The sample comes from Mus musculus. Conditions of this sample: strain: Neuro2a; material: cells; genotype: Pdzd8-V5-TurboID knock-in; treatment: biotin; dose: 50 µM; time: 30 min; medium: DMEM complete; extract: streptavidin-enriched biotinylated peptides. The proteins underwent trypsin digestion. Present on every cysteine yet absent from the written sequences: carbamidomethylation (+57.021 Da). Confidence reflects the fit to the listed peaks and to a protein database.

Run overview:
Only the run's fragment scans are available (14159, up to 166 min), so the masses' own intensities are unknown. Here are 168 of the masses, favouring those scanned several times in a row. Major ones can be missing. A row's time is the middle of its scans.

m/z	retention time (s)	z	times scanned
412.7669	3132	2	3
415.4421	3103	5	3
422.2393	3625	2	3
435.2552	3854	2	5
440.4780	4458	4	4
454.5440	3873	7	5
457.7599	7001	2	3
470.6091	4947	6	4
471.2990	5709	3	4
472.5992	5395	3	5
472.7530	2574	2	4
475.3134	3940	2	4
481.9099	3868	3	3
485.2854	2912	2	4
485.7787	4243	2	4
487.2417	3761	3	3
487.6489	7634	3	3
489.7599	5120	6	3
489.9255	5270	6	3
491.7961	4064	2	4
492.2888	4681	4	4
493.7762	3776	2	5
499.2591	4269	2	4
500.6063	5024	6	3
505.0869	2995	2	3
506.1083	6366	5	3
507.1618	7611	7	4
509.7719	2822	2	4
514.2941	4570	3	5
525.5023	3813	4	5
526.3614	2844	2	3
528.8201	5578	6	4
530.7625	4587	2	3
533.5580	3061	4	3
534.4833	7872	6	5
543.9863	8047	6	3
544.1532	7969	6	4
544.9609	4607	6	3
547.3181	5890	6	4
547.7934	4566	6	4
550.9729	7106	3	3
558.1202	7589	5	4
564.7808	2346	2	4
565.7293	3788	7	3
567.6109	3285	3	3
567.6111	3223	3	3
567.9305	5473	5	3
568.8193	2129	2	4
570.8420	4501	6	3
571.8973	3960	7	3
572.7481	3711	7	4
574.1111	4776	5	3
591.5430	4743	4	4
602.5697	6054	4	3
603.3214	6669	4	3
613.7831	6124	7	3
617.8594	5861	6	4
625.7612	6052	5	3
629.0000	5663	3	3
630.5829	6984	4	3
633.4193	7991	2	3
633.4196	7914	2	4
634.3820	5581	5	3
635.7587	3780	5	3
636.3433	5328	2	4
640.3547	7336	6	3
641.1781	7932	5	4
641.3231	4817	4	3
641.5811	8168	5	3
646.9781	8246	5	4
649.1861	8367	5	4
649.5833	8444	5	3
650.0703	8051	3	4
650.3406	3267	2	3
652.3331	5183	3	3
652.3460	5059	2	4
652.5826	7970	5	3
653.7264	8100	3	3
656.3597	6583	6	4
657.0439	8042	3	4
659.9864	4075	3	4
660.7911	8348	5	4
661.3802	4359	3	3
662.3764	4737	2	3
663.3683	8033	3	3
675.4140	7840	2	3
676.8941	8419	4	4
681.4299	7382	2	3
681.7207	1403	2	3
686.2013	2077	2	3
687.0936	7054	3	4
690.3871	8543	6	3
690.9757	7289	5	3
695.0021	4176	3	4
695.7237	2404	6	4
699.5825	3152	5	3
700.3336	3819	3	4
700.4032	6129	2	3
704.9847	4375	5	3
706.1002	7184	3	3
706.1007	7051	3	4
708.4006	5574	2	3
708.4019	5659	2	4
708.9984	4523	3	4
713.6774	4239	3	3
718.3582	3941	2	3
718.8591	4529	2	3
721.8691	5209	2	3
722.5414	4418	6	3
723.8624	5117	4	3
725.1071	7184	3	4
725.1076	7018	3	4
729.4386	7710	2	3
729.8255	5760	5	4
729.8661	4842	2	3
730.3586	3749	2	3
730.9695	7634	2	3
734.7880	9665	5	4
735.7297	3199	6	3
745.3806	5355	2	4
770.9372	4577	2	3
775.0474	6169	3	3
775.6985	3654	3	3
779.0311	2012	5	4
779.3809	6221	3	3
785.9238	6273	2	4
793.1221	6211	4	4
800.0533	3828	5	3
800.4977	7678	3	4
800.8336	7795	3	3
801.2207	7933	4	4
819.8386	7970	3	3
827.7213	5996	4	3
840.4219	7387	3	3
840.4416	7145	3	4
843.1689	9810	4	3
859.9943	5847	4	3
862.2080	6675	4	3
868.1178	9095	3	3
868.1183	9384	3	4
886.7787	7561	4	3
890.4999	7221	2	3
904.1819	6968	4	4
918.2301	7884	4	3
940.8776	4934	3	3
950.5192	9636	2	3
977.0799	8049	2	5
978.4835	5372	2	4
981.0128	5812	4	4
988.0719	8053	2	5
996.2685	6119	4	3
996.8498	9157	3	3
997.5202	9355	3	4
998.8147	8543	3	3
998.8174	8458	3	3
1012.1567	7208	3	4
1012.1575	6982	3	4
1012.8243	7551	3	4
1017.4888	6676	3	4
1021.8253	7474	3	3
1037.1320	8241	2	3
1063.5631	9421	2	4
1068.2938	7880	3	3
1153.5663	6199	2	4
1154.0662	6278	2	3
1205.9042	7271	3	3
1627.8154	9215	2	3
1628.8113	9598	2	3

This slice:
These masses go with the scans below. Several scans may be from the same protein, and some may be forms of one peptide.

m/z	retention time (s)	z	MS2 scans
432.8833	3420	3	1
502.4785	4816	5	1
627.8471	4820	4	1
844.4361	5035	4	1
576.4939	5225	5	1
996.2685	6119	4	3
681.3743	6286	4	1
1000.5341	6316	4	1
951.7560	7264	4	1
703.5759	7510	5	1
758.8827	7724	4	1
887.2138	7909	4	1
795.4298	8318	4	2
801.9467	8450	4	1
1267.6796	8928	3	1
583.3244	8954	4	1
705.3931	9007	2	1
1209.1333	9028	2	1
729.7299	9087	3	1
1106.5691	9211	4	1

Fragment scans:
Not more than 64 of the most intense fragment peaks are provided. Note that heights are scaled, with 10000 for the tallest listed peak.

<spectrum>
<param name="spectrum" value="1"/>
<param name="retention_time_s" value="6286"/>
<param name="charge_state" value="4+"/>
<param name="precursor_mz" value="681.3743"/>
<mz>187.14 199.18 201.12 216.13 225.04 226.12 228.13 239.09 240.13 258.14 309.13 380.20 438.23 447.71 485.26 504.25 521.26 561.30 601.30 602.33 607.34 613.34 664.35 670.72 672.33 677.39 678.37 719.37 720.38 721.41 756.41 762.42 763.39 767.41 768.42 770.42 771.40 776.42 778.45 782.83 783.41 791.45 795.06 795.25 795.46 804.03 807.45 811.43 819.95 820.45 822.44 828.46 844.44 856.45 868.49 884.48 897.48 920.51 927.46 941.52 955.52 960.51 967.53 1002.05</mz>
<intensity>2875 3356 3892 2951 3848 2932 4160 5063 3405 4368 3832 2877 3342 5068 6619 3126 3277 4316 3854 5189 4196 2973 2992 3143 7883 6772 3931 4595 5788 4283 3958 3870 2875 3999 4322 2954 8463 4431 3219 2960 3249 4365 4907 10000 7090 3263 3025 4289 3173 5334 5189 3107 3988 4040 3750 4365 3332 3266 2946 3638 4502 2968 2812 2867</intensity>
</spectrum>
Ions assigned: 771.40 [y6], 672.33 [y5], 720.38 [b8], 820.45 [y14-NH3²⁺+i], 955.52 [y8], 258.14 [y2-NH3], 884.48 [y7], 811.43 [b16-H2O²⁺], 762.42 [b22³⁺], 601.30 [y4], 309.13 [b4], 438.23 [y3], 920.51 [y16²⁺], 819.95 [y14-NH3²⁺], 828.46 [y14²⁺], 1002.05 [y17²⁺], 967.53 [b19-H2O²⁺]
Ranking:
1) GGGHVAQIYAIRQ[+0.9840]SISKALVAYYQK (0.50)
2) GGGHVAQIYAIRQSISKALVAYYQK picked at isotope +1 (0.20)
Protein: Small ribosomal subunit protein uS9 (Rps16, P14131), if the peptide is right

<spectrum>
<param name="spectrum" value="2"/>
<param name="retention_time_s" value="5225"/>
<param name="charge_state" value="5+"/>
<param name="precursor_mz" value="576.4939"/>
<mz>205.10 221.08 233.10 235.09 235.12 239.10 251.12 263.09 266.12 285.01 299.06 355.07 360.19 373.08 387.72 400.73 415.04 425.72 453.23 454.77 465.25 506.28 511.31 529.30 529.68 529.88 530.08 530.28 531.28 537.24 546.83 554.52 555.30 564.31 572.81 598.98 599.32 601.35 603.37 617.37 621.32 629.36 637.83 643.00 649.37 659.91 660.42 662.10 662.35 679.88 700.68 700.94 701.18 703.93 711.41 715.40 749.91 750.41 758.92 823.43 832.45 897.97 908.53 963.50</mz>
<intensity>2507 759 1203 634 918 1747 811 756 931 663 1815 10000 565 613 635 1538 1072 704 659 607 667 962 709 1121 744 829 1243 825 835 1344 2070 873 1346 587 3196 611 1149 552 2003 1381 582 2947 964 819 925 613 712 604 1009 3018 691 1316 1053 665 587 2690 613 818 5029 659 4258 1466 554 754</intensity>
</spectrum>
Ions assigned: 758.92 [y13²⁺], 832.45 [y14²⁺], 572.81 [y9²⁺], 679.88 [y11²⁺], 629.36 [y10²⁺], 715.40 [y12²⁺], 205.10 [a2], 400.73 [y6²⁺], 897.97 [y15²⁺], 555.30 [y14³⁺], 233.10 [b2], 599.32 [y15³⁺+i], 529.30 [y8²⁺], 506.28 [y13³⁺], 235.12 [int(PH)], 531.28 [y4], 750.41 [y13-H2O²⁺+i], 263.09 [int(MM)], 963.50 [y16²⁺], 465.25 [y7²⁺], 235.09 [int(MM-CO)], 749.91 [y13-H2O²⁺], 598.98 [y15³⁺], 564.31 [y9-NH3²⁺]
Ranking:
1) MTPHEKQVMMFSATLSKEIRPVCR picked at isotope +2 (0.90)
2) MTPHEKQ[+0.9840]VMMFSATLSKEIRPVCR picked at isotope +1 (0.10)
Protein: Spliceosome RNA helicase Ddx39b (Ddx39b, Q9Z1N5)

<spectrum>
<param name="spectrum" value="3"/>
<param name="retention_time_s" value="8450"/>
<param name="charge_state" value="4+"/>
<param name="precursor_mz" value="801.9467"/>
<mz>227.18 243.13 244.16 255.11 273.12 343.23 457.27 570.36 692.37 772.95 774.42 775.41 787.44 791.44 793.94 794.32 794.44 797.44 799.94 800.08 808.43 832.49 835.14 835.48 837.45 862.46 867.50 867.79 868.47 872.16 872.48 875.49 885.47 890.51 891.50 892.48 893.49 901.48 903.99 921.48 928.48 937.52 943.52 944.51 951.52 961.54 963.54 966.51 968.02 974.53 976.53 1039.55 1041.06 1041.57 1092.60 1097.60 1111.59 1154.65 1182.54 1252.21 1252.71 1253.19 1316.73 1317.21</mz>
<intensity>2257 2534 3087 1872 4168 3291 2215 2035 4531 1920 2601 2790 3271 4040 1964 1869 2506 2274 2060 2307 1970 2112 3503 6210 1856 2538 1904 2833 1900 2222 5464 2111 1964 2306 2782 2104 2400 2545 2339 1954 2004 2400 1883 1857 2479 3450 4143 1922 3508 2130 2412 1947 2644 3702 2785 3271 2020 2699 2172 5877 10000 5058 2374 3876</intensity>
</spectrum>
Ions assigned: 1252.71 [b12-H2O], 835.48 [y22³⁺+i], 1252.21 [y22²⁺], 273.12 [int(GNT)], 963.54 [y8], 791.44 [b22³⁺], 1041.57 [y18²⁺+i], 835.14 [y22³⁺], 343.23 [y3], 1097.60 [y19²⁺], 1041.06 [y18²⁺], 1316.73 [y23²⁺], 797.44 [precursor-NH3⁴⁺], 457.27 [y4], 832.49 [y7], 570.36 [y5], 255.11 [int(GNT-H2O)]
Ranking:
1) SVGNTIEPVILFQKMGVGKLEMYVLNPVK picked at isotope +1 (0.80)
2) SVGN[+0.9840]TIEPVILFQKMGVGKLEMYVLNPVK (0.05)
Protein: Microtubule-associated protein 1B (Map1b, P14873)

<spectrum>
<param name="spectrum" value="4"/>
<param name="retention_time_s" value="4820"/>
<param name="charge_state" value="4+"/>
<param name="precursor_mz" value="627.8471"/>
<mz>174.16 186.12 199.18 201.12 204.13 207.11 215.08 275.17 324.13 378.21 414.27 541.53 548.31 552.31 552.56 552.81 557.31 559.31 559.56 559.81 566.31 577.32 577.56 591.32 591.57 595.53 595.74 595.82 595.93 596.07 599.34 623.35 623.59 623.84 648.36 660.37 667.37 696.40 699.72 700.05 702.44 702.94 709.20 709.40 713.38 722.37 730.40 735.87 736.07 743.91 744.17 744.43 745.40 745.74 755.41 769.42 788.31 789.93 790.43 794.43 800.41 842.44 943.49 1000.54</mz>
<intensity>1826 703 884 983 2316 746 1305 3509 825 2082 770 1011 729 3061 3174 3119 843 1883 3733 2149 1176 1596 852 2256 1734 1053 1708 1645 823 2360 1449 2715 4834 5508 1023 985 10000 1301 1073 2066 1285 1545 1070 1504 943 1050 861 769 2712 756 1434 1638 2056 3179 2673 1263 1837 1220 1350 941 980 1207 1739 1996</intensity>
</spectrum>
Ions assigned: 667.37 [b17³⁺], 623.84 [precursor-NH3⁴⁺+i], 623.59 [precursor-NH3⁴⁺], 275.17 [y3], 745.74 [b19³⁺+i], 623.35 [precursor-H2O⁴⁺], 204.13 [y2], 700.05 [b18³⁺+i], 745.40 [b19³⁺], 1000.54 [b17²⁺], 599.34 [b15³⁺], 790.43 [b13-NH3²⁺+i], 789.93 [b13-NH3²⁺], 566.31 [y6], 699.72 [b18³⁺], 648.36 [b16³⁺], 800.41 [y8], 713.38 [y7], 730.40 [y14²⁺], 186.12 [y2-H2O]
Ranking:
1) VFRRYVEVGRVAYISFGPHAGK (0.90)
Protein: Large ribosomal subunit protein eL14 (Rpl14, Q9CR57)

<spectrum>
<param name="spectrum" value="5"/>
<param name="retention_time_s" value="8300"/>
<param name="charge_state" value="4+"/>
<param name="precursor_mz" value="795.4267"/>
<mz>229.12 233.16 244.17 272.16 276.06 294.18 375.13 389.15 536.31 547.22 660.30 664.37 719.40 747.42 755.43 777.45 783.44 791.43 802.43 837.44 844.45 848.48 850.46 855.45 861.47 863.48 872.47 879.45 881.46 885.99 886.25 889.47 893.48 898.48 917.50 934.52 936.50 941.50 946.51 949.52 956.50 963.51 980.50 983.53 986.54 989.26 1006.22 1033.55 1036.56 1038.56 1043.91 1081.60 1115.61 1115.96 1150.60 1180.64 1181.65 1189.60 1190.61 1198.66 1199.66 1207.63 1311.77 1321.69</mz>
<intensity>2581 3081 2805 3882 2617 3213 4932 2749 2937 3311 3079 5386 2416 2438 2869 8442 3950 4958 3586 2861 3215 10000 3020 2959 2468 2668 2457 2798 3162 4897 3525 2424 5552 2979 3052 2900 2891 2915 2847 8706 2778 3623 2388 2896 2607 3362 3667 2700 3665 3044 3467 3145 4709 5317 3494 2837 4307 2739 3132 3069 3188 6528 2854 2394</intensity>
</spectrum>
Ions assigned: 848.48 [y7], 777.45 [y6], 1207.63 [y11], 664.37 [y5], 375.13 [int(VCD)], 272.16 [b3], 1036.56 [y9], 547.22 [b5], 294.18 [y2], 881.46 [b25³⁺], 1190.61 [y11-NH3], 660.30 [b6], 536.31 [y4], 244.17 [a3], 389.15 [int(CDI)], 861.47 [y16-NH3²⁺], 1321.69 [b25²⁺]
Ranking:
1) TAVCDIPPRGLKMAVTFIGNSTAIQELFK picked at isotope +1 (0.90)
Protein: Tubulin beta-5 chain (Tubb5, P99024)

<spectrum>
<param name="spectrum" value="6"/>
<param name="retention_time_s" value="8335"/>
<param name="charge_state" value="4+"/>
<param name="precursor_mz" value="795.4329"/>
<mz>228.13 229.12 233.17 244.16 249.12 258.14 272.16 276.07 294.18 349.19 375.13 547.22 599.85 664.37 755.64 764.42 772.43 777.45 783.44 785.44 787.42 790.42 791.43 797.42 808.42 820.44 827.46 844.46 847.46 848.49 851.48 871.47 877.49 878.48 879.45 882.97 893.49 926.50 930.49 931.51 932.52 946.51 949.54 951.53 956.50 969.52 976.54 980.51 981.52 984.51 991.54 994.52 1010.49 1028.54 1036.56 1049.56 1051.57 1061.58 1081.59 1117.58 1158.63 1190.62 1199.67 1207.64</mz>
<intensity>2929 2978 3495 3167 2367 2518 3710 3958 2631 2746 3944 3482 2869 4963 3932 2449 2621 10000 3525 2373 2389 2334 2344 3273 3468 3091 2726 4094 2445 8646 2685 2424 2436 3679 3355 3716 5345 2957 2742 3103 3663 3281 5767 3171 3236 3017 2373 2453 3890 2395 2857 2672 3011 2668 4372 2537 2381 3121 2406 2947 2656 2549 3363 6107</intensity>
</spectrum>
Ions assigned: 777.45 [y6], 848.49 [y7], 1207.64 [y11], 949.54 [y8], 664.37 [y5], 1036.56 [y9], 375.13 [int(VCD)], 272.16 [b3], 932.52 [y8-NH3], 547.22 [b5], 244.16 [a3], 969.52 [y26³⁺], 294.18 [y2]
Ranking:
1) TAVCDIPPRGLKMAVTFIGNSTAIQELFK picked at isotope +1 (0.90)
Protein: Tubulin beta-5 chain (Tubb5, P99024)

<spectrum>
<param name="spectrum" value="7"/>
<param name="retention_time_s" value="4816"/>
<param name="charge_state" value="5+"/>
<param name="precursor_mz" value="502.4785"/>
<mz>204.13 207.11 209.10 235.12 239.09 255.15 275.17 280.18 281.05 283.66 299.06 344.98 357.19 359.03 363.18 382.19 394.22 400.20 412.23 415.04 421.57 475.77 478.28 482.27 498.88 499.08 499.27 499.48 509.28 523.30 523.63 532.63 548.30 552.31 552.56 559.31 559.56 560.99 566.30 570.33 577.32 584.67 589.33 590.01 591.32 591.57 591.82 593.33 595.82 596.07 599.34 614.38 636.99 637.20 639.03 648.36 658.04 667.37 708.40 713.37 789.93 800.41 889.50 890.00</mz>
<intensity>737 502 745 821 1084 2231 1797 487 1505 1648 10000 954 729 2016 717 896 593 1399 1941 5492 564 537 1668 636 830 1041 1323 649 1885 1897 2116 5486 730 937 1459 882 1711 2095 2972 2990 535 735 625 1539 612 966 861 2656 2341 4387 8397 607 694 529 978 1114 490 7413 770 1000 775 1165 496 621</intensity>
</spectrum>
The same neutral mass as scan 4, in a different charge state and at about the same time. Shared peaks include that scan's b15³⁺, b16³⁺, b17³⁺, y2, y3, y6, y7 and y8.
Ions assigned: 599.34 [b15³⁺], 667.37 [b17³⁺], 532.63 [b13³⁺], 570.33 [b14³⁺], 566.30 [y6], 255.15 [y5²⁺], 412.23 [y4], 509.28 [y5], 275.17 [y3], 478.28 [b12³⁺], 283.66 [y6²⁺], 499.27 [precursor-NH3⁵⁺+i], 800.41 [y8], 648.36 [b16³⁺], 499.08 [precursor-NH3⁵⁺], 713.37 [y7], 498.88 [precursor-H2O⁵⁺], 235.12 [int(PH)], 789.93 [b13-NH3²⁺], 708.40 [b12-NH3²⁺], 209.10 [int(HA)], 204.13 [y2], 357.19 [y7²⁺], 363.18 [int(GPHA)], 499.48 [precursor-NH3⁵⁺+2i], 890.00 [b15-NH3²⁺], 394.22 [y4-H2O], 421.57 [b10³⁺], 475.77 [b7²⁺], 889.50 [b15-H2O²⁺], 280.18 [b4²⁺]
Ranking:
1) VFRRYVEVGRVAYISFGPHAGK (0.99)
Protein: Large ribosomal subunit protein eL14 (Rpl14, Q9CR57)

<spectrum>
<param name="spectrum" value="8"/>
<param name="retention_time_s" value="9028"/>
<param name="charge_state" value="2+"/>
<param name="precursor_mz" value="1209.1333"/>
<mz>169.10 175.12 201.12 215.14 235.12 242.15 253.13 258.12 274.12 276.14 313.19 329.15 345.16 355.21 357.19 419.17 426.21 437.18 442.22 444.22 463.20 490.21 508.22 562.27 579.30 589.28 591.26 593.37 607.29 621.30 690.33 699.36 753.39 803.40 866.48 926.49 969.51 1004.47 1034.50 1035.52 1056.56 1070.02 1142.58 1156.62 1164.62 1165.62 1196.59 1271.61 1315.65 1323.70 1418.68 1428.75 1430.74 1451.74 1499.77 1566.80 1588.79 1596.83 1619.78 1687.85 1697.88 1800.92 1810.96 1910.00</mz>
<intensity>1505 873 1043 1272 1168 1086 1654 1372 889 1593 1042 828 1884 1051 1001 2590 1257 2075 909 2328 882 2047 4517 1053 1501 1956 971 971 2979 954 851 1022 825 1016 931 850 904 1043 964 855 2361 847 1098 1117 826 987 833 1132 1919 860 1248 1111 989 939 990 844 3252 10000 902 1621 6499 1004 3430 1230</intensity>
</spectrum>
Ions assigned: 1596.83 [y14], 1697.88 [y15], 508.22 [b4], 1810.96 [y16], 607.29 [b5], 419.17 [b3-H2O], 1056.56 [y9], 444.22 [int(SWAV)], 437.18 [b3], 490.21 [b4-H2O], 589.28 [b5-H2O], 1315.65 [y11], 345.16 [int(SWA)], 169.10 [int(PA)], 579.30 [a5], 258.12 [int(WA)], 215.14 [int(IT)], 1428.75 [y12], 201.12 [int(SL)], 803.40 [b7-H2O], 357.19 [int(WAV)], 1499.77 [y13], 593.37 [y5], 274.12 [int(SW)]
Ranking:
1) YSWAVITPALCVGCFVFSLVK (0.90)
Protein: Sodium- and chloride-dependent taurine transporter (Slc6a6, O35316)

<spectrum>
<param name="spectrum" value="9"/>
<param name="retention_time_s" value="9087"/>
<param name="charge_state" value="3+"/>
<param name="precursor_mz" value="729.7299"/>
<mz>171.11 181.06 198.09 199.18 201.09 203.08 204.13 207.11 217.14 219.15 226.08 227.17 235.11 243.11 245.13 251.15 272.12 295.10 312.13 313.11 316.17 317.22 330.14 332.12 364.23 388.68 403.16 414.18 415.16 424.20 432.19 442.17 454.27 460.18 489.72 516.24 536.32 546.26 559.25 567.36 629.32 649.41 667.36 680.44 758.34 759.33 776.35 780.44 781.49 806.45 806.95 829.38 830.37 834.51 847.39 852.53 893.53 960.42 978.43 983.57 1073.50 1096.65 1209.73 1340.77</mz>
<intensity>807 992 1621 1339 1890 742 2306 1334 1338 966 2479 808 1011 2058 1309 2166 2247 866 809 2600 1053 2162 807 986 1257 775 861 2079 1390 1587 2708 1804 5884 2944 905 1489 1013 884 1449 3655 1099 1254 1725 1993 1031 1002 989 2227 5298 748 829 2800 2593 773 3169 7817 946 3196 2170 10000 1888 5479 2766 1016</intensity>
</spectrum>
Ions assigned: 983.57 [y9], 852.53 [y8], 454.27 [y4], 1096.65 [y10], 781.49 [y7], 567.36 [y5], 960.42 [b9-H2O], 847.39 [b8], 460.18 [b4-NH3], 829.38 [b8-H2O], 1209.73 [y11], 313.11 [b3-NH3], 830.37 [b8-NH3], 226.08 [b2-NH3], 204.13 [y2], 272.12 [int(AEA)], 978.43 [b9], 251.15 [int(LH)], 317.22 [y3], 243.11 [b2], 680.44 [y6], 201.09 [int(AE)], 1073.50 [b10-H2O], 559.25 [b5-NH3], 199.18 [int(LL-CO)], 217.14 [int(ML-CO)], 207.11 [int(SF-CO)], 245.13 [int(ML)], 364.23 [int(ILH)], 316.17 [int(AML)], 758.34 [b7-H2O], 1340.77 [y12], 235.11 [int(SF)], 759.33 [b7-NH3], 776.35 [b7], 332.12 [int(EAM)], 403.16 [int(AEAM)], 312.13 [b3-H2O], 227.17 [int(LL)], 330.14 [b3], 171.11 [int(VA)], 834.51 [y8-H2O], 806.45 [y15²⁺], 203.08 [int(AM)]
Ranking:
1) QNSFVAEAMLLMATILHLGK (0.99)
Protein: Coatomer subunit beta (Copb1, Q9JIF7)

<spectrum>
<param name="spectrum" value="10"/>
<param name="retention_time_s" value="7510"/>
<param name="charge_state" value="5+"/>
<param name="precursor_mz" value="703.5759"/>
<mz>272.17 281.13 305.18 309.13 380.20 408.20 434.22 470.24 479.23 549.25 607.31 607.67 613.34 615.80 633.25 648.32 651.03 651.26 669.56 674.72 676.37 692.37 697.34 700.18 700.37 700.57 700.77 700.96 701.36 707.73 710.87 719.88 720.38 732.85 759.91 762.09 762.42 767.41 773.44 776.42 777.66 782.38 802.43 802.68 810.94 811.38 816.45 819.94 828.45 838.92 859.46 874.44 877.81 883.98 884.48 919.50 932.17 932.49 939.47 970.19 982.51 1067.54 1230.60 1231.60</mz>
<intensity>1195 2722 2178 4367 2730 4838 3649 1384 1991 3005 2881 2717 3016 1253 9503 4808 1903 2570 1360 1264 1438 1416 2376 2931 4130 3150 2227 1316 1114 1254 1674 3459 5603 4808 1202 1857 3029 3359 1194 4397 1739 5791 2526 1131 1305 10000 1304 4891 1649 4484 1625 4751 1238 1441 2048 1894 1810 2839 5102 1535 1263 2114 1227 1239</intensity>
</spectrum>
Ions assigned: 811.38 [y7], 782.38 [y13²⁺], 720.38 [b8], 939.47 [y8], 819.94 [b16²⁺], 408.20 [b5], 648.32 [y6], 732.85 [y12²⁺], 874.44 [y15²⁺], 838.92 [y14²⁺], 776.42 [b15²⁺], 309.13 [b4], 434.22 [y4], 719.88 [b14²⁺], 767.41 [b15-H2O²⁺], 762.42 [b22³⁺+i], 613.34 [b18³⁺], 549.25 [y5], 380.20 [a5], 281.13 [a4], 697.34 [y11²⁺], 305.18 [y3], 1067.54 [y9], 884.48 [b17²⁺+i], 479.23 [b6], 651.03 [b19³⁺], 919.50 [b18²⁺], 762.09 [b22³⁺], 710.87 [b14-H2O²⁺], 883.98 [b17²⁺], 676.37 [b13²⁺], 470.24 [y8²⁺], 810.94 [b16-H2O²⁺], 707.73 [b21³⁺], 615.80 [y10²⁺], 1231.60 [y10+i], 877.81 [y23³⁺], 1230.60 [y10]
Ranking:
1) GGGHVAQIYAIRQSISKALVAYYQKYVDEASK (0.99)
Protein: Small ribosomal subunit protein uS9 (Rps16, P14131)

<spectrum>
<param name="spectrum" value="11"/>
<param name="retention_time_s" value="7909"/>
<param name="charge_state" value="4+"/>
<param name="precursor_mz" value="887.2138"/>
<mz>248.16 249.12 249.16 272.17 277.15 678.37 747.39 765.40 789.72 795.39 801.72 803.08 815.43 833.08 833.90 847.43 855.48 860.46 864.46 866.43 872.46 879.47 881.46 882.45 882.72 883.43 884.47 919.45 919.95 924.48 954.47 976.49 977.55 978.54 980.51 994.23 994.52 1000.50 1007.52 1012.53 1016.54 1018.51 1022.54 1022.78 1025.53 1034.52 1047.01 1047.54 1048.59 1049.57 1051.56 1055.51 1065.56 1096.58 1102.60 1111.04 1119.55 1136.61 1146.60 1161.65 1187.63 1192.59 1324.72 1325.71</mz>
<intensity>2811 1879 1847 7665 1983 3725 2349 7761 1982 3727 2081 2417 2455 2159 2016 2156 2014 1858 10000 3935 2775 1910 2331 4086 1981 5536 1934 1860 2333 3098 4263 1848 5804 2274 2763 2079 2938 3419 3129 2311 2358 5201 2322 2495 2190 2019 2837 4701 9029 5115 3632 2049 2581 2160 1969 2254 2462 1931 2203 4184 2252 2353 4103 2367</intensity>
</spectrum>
Ions assigned: 864.46 [y8], 1048.59 [y10], 765.40 [y7], 977.55 [y9], 883.43 [b15²⁺], 1018.51 [b18²⁺], 954.47 [b17²⁺], 1324.72 [y12], 882.45 [precursor-H2O⁴⁺], 795.39 [b21³⁺], 678.37 [y6], 1047.01 [b19²⁺], 248.16 [y2], 1192.59 [b21²⁺], 747.39 [y7-H2O], 1111.04 [b20²⁺], 833.08 [b22³⁺], 847.43 [y8-NH3], 1034.52 [y28³⁺], 833.90 [b14²⁺], 277.15 [int(IY)], 882.72 [precursor-NH3⁴⁺], 249.16 [int(IY-CO)]
Ranking:
1) KSDIYVCMISFAHNVAAQGKYIAIVSTTVETK picked at isotope +1 (0.90)
Protein: Rab GDP dissociation inhibitor beta (Gdi2, Q61598)

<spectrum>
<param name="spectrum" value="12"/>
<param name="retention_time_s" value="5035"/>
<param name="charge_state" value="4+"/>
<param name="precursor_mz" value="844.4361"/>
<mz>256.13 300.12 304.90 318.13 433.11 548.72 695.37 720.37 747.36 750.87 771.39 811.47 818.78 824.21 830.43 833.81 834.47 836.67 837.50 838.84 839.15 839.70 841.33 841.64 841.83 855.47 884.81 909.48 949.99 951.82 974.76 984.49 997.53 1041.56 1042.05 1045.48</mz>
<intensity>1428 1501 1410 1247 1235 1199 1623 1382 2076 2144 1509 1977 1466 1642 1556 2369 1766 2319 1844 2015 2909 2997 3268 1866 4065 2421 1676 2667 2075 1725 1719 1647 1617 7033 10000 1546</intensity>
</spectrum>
Ions assigned: none made
Ranking: unidentified

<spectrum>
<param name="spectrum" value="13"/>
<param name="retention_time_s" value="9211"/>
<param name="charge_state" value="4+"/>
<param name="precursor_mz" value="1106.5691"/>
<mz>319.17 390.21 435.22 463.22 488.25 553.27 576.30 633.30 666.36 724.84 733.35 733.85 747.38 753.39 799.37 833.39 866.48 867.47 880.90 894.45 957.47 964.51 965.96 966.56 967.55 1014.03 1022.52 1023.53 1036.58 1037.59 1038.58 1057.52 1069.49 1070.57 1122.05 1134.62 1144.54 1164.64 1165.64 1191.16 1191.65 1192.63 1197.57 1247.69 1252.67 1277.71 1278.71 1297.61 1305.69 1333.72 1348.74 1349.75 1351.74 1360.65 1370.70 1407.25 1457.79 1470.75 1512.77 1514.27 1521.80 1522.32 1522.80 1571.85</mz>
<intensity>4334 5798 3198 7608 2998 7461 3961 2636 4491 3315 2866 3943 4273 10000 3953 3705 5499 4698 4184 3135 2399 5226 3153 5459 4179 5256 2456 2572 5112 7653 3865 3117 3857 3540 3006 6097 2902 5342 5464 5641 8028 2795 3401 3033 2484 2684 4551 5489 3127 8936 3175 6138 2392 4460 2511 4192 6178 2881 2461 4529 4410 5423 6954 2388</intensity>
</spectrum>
Ions assigned: 1333.72 [y23²⁺], 463.22 [b4], 1457.79 [y25²⁺], 1134.62 [y19²⁺], 1191.16 [y20²⁺], 1014.03 [y17²⁺], 964.51 [y16²⁺], 1360.65 [y11], 1521.80 [y26²⁺], 1407.25 [y24²⁺], 576.30 [b5], 1069.49 [y9], 1070.57 [y18²⁺], 1197.57 [y10], 1247.69 [y21²⁺], 488.25 [y4]
Ranking:
1) ALDYLSTCIDQVQTFGDILQLVIVELIYKVCHANPSER picked at isotope +2 (0.75)
2) ALDYLSTCIDQVQ[+0.9840]TFGDILQLVIVELIYKVCHANPSER picked at isotope +1 (0.05)
3) ALDYLSTCIDQ[+0.9840]VQTFGDILQLVIVELIYKVCHANPSER picked at isotope +1 (0.05)
Protein: Coatomer subunit beta (Copb1, Q9JIF7)

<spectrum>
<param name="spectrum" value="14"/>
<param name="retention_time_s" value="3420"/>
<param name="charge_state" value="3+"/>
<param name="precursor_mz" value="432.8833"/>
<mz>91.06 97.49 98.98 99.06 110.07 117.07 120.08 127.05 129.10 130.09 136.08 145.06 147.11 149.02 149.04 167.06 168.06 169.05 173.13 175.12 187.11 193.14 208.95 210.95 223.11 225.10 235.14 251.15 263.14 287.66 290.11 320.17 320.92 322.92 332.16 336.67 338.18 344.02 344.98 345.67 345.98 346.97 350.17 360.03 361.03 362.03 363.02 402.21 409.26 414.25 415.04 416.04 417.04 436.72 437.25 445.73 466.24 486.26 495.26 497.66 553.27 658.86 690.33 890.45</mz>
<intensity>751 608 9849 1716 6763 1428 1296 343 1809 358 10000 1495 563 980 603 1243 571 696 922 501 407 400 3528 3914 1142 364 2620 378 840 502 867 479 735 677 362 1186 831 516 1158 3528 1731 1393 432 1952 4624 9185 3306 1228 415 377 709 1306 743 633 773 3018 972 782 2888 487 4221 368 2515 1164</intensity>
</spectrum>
Ions assigned: 136.08 [Imm-Y], 110.07 [Imm-H], 553.27 [y5], 345.67 [y6²⁺], 445.73 [y8²⁺], 495.26 [y9²⁺], 690.33 [y6], 145.06 [b2], 117.07 [a2], 120.08 [Imm-F], 402.21 [y7²⁺], 336.67 [y6-H2O²⁺], 890.45 [y8], 466.24 [y4], 290.11 [b3-H2O], 338.18 [int(SIH)], 486.26 [y9-H2O²⁺], 437.25 [int(VSIH)], 436.72 [y8-H2O²⁺], 175.12 [y1], 320.17 [int(SIH-H2O)], 350.17 [int(SYV)], 332.16 [int(SYV-H2O)], 127.05 [b2-H2O]
Ranking:
1) GSYVSIHSSGFR (0.99)
Protein: Spliceosome RNA helicase Ddx39b (Ddx39b, Q9Z1N5) (or a close relative)

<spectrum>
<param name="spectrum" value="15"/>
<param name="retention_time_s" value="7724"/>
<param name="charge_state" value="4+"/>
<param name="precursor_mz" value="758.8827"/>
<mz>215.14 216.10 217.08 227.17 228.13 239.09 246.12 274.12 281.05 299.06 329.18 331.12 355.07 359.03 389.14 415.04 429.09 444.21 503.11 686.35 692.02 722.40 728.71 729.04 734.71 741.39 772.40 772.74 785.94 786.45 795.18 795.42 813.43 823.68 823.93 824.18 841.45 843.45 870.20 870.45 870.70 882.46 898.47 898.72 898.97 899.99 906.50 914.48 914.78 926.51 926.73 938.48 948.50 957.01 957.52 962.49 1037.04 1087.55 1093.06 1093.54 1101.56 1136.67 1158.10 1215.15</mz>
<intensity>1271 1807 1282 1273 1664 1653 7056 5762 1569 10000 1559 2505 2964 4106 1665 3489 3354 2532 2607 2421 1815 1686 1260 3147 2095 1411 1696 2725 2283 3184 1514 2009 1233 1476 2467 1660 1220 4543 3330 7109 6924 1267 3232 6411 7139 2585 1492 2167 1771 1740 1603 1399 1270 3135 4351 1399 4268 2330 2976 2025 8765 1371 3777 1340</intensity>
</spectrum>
Ions assigned: 1101.56 [y18²⁺], 246.12 [a2], 274.12 [b2], 843.45 [y14²⁺], 957.52 [y16²⁺+i], 1037.04 [y17²⁺], 1158.10 [y19²⁺], 786.45 [y13²⁺+i], 957.01 [y16²⁺], 772.74 [y19³⁺+i], 899.99 [y15²⁺], 444.21 [int(DTNL)], 331.12 [int(DTN)], 785.94 [y13²⁺], 734.71 [y18³⁺], 795.42 [y7-NH3], 772.40 [y19³⁺], 389.14 [b3], 329.18 [int(TNL)], 948.50 [y16-NH3²⁺]
Ranking:
1) SWDTNLIECNLDQELKLFVSRHSAR picked at isotope +1 (0.85)
2) SWDTN[+0.9840]LIECNLDQELKLFVSRHSAR (0.05)
Protein: Microtubule-associated protein 1B (Map1b, P14873)

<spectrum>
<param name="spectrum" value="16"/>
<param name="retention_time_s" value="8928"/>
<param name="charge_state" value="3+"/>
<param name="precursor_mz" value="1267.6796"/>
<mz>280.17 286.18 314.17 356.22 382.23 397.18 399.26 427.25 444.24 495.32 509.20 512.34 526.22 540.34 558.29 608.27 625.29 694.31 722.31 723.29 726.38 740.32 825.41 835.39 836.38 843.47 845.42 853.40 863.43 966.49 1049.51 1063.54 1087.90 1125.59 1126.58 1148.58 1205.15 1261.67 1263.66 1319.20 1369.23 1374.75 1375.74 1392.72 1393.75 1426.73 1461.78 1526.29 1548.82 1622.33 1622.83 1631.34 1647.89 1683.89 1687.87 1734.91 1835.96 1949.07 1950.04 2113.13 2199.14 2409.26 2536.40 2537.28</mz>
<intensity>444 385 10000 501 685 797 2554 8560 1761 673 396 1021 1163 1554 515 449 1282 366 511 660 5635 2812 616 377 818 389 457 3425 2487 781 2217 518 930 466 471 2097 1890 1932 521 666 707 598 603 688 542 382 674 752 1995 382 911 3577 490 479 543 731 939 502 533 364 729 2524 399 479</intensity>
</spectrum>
Ions assigned: 314.17 [b3], 427.25 [b4], 726.38 [y7], 1631.34 [y30²⁺], 399.26 [a4], 2409.26 [y22], 863.43 [y8], 1049.51 [y9], 1148.58 [y10], 1548.82 [y14], 1261.67 [y11], 1205.15 [y22²⁺], 444.24 [y4], 540.34 [b5], 625.29 [int(PNGQEV)], 512.34 [a5], 1835.96 [y17], 1622.83 [y30-NH3²⁺], 397.18 [int(PNGQ)], 1734.91 [y16], 2199.14 [y20], 1392.72 [b13], 1461.78 [y13], 1319.20 [y24²⁺], 1375.74 [y12+i], 1374.75 [y12], 1687.87 [y31²⁺], 558.29 [y5], 356.22 [int(ELI)], 1647.89 [y15], 845.42 [y8-H2O], 286.18 [a3], 1622.33 [y30-H2O²⁺]
Ranking:
1) AELILPNGQEVDIPISYLTSVSSLIVWHPANPAEK (0.99)
Protein: Microtubule-associated protein 1B (Map1b, P14873)

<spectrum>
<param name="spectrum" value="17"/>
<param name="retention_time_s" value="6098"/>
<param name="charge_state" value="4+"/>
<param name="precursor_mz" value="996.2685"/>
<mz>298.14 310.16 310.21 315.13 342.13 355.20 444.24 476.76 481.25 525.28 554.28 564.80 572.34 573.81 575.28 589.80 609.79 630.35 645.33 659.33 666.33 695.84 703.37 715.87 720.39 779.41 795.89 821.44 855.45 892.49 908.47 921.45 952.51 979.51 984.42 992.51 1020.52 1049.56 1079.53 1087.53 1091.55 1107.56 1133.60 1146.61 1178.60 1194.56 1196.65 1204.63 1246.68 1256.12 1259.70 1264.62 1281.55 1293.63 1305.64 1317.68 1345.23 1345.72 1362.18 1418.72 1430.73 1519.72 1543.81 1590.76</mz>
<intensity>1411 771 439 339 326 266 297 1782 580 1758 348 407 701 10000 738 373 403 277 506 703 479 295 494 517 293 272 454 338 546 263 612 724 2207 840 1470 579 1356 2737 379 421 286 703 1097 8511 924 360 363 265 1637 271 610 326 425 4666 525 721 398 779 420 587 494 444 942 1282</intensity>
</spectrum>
Ions assigned: none made
Ranking: unknown

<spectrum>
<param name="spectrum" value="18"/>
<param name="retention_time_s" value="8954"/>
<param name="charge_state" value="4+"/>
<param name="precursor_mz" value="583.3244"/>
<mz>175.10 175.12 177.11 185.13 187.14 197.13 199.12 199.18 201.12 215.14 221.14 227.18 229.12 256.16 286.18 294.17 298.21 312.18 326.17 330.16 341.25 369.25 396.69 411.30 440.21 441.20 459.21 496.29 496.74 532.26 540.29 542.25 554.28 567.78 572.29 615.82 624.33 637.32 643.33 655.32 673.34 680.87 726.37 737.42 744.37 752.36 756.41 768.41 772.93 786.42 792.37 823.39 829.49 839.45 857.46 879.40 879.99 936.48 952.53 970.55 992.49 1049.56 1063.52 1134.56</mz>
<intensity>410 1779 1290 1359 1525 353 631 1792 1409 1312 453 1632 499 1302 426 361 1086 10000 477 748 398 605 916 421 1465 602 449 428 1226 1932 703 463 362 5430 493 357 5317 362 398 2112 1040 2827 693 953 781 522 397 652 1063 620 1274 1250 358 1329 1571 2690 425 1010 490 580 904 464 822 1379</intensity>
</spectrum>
Ions assigned: 312.18 [y2], 567.78 [y10²⁺], 624.33 [y11²⁺], 680.87 [y12²⁺], 879.40 [y7], 532.26 [y9²⁺], 199.18 [int(LL-CO)], 175.12 [y1], 227.18 [int(LL)], 857.46 [b8], 187.14 [a2], 440.21 [y7²⁺], 201.12 [int(LS)], 1134.56 [y10], 185.13 [int(LA)], 839.45 [b8-H2O], 215.14 [b2], 256.16 [int(IAA)], 792.37 [y6], 496.74 [y8²⁺], 298.21 [int(LAL)], 772.93 [y14²⁺], 673.34 [b6], 737.42 [y13²⁺], 396.69 [y6²⁺], 992.49 [y8], 1063.52 [y9], 330.16 [b3], 540.29 [y4], 768.41 [b7-H2O], 786.42 [b7], 369.25 [int(LIAA)], 970.55 [b9], 229.12 [int(DL)], 572.29 [b5], 952.53 [b18²⁺], 1049.56 [y19-H2O²⁺], 459.21 [int(TDLE)], 286.18 [int(TLA)], 879.99 [y16²⁺], 411.30 [int(LALL)], 554.28 [b5-H2O], 294.17 [y2-H2O], 197.13 [b2-H2O]
Ranking:
1) LTDLETLALLIAALSHDLDHR (0.98)
Protein: cGMP-specific 3',5'-cyclic phosphodiesterase (Pde5a, Q8CG03)

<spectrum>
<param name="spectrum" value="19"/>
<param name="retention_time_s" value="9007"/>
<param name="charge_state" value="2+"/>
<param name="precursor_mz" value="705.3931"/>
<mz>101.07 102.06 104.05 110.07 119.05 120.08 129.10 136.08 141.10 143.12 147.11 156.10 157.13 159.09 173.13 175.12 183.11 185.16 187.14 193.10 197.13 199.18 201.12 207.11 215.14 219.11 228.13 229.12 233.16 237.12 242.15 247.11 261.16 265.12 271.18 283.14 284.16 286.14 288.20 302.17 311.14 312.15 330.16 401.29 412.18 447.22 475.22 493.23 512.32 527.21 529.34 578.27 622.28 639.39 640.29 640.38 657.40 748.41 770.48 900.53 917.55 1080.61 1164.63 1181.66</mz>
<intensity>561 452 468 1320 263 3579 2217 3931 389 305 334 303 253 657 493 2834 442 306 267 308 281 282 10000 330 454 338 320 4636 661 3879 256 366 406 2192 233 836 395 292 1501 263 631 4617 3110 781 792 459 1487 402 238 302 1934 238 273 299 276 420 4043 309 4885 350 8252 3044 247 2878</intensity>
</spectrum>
Ions assigned: 201.12 [a2], 917.55 [y7], 770.48 [y6], 229.12 [b2], 312.15 [b3-H2O], 657.40 [y5], 136.08 [Imm-Y], 237.12 [int(TY-CO)], 120.08 [Imm-F], 330.16 [b3], 1080.61 [y8], 1181.66 [y9], 175.12 [y1], 265.12 [int(TY)], 529.34 [y4], 288.20 [y2], 475.22 [b4-H2O], 283.14 [int(YF-CO)], 412.18 [int(TYF)], 401.29 [y3], 233.16 [int(FI-CO)], 311.14 [int(YF)], 101.07 [Imm-Q], 215.14 [int(IT)], 640.38 [y5-NH3], 261.16 [int(FI)], 493.23 [b4], 247.11 [int(TY-H2O)], 900.53 [y7-NH3], 197.13 [int(IT-H2O)], 640.29 [b5], 622.28 [b5-H2O], 187.14 [int(IT-CO)], 302.17 [a3], 242.15 [int(IQ)], 1164.63 [y9-NH3], 512.32 [y4-NH3], 271.18 [y2-NH3]
Ranking:
1) DITYFIQQLLR (0.99)
Protein: Actin-related protein 3 (Actr3, Q99JY9) (or a close relative)

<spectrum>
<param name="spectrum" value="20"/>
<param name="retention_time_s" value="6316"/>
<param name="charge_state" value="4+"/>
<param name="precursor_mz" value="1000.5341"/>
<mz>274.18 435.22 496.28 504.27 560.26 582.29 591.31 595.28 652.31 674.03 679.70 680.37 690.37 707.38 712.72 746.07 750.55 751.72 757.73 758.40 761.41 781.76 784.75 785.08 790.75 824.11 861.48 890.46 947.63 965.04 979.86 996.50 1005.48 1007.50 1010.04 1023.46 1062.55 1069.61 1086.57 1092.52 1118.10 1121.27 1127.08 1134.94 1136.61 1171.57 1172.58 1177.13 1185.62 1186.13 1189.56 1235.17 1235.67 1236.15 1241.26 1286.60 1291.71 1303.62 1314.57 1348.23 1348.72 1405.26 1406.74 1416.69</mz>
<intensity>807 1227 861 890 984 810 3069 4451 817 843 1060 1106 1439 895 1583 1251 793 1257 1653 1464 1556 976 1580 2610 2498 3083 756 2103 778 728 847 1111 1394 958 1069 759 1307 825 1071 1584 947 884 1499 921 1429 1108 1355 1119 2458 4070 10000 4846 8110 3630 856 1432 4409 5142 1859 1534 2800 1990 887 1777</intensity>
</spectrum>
Ions assigned: 1189.56 [y11], 1235.67 [b22²⁺+i], 1303.62 [y12], 1235.17 [b22²⁺], 595.28 [y11²⁺], 1291.71 [b23²⁺], 1186.13 [b21²⁺+i], 591.31 [y5], 1348.72 [b24²⁺+i], 790.75 [b21³⁺], 1185.62 [b21²⁺], 890.46 [y8], 1405.26 [b25²⁺], 1416.69 [y13], 757.73 [b20³⁺], 1092.52 [y10], 761.41 [y7], 1348.23 [b24²⁺], 1127.08 [b20-H2O²⁺], 690.37 [y6], 1286.60 [y12-NH3], 1136.61 [b31³⁺], 1005.48 [y9], 1172.58 [y11-H2O+i], 1177.13 [b21-NH3²⁺], 1171.57 [y11-H2O], 560.26 [b5], 504.27 [y4], 652.31 [y12²⁺], 274.18 [y2], 861.48 [b23³⁺]
Ranking:
1) FSPEVPGQKILHHRSDVLETVVLINPSDEAVSTEVR picked at isotope +1 (0.90)
Protein: Microtubule-associated protein 1B (Map1b, P14873)

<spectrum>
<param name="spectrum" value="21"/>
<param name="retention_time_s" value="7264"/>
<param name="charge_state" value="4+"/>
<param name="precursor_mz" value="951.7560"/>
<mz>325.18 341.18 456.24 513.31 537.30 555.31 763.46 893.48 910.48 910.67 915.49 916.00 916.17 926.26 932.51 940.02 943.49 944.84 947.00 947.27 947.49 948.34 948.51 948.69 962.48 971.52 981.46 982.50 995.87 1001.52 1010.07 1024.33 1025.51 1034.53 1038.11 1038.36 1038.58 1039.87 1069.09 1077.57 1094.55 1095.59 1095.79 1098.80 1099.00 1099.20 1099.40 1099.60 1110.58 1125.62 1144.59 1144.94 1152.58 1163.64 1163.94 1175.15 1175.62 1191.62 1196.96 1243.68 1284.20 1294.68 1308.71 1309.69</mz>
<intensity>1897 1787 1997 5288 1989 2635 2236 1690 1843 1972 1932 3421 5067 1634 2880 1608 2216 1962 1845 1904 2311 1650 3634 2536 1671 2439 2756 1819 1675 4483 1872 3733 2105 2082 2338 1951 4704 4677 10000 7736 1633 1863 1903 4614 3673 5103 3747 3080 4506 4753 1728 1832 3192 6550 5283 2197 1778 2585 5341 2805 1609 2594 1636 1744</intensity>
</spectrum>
Ions assigned: 1069.09 [y20²⁺], 1077.57 [y31³⁺], 1196.96 [y35³⁺], 513.31 [y5], 1125.62 [y21²⁺], 1039.87 [y30³⁺], 1110.58 [y32³⁺], 1001.52 [y29³⁺], 1243.68 [y23²⁺], 555.31 [b6-H2O], 1191.62 [b24²⁺], 763.46 [y7], 1175.15 [y22²⁺], 456.24 [b5-H2O], 947.27 [precursor-NH3⁴⁺], 947.00 [precursor-H2O⁴⁺], 1308.71 [y12]
Ranking:
1) TLTGTVIDSGDGVTHVIPVAEGYVIGSCIKHIPIAGR picked at isotope +1 (0.90)
Protein: Actin-related protein 3 (Actr3, Q99JY9)

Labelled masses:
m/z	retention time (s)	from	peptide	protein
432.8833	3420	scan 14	GSYVSIHSSGFR	Ddx39b (or a close relative)
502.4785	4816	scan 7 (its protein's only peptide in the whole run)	VFRRYVEVGRVAYISFGPHAGK	Rpl14 (rests on one peptide)
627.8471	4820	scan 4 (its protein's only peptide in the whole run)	VFRRYVEVGRVAYISFGPHAGK	Rpl14 (rests on one peptide)
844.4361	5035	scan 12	not assigned	-
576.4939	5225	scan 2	MTPHEKQVMMFSATLSKEIRPVCR picked at isotope +2	Ddx39b
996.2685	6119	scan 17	not assigned	-
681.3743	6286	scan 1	GGGHVAQIYAIRQ[+0.9840]SISKALVAYYQK (uncertain)	Rps16, if the peptide is right
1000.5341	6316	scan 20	FSPEVPGQKILHHRSDVLETVVLINPSDEAVSTEVR picked at isotope +1	Map1b
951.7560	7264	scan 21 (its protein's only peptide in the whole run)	TLTGTVIDSGDGVTHVIPVAEGYVIGSCIKHIPIAGR picked at isotope +1	Actr3 (rests on one peptide)
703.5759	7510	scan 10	GGGHVAQIYAIRQSISKALVAYYQKYVDEASK	Rps16
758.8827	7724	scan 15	SWDTNLIECNLDQELKLFVSRHSAR picked at isotope +1	Map1b
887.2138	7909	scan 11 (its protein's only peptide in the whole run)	KSDIYVCMISFAHNVAAQGKYIAIVSTTVETK picked at isotope +1	Gdi2 (rests on one peptide)
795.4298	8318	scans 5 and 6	TAVCDIPPRGLKMAVTFIGNSTAIQELFK picked at isotope +1	Tubb5
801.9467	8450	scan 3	SVGNTIEPVILFQKMGVGKLEMYVLNPVK picked at isotope +1 (uncertain)	Map1b
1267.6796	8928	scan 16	AELILPNGQEVDIPISYLTSVSSLIVWHPANPAEK	Map1b
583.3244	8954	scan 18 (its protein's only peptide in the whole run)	LTDLETLALLIAALSHDLDHR	Pde5a (rests on one peptide)
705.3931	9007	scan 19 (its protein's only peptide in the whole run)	DITYFIQQLLR	Actr3 (or a close relative) (rests on one peptide)
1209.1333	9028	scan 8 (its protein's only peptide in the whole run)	YSWAVITPALCVGCFVFSLVK	Slc6a6 (rests on one peptide)
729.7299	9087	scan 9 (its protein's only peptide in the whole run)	QNSFVAEAMLLMATILHLGK	Copb1 (rests on one peptide)
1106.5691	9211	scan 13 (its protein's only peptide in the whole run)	ALDYLSTCIDQVQTFGDILQLVIVELIYKVCHANPSER picked at isotope +2 (uncertain)	Copb1 (rests on one peptide)

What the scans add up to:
- Scans 2 and 14: 2 peptides of Spliceosome RNA helicase Ddx39b (Ddx39b, Q9Z1N5). These scans cover residues 37-48 and 217-240 of its 428 residues. 1 of the peptides could also come from a close relative.
- Scans 3, 15, 16 and 20: 4 peptides of Microtubule-associated protein 1B (Map1b, P14873). These scans cover residues 65-125, 401-429 and 449-483 of its 2464 residues.
- Scans 9 and 13: 2 peptides of Coatomer subunit beta (Copb1, Q9JIF7). These scans cover residues 205-242 and 578-597 of its 953 residues.
- Scans 19 and 21: 2 peptides of Actin-related protein 3 (Actr3, Q99JY9). These scans cover residues 162-209 of its 418 residues. 1 of the peptides could also come from a close relative.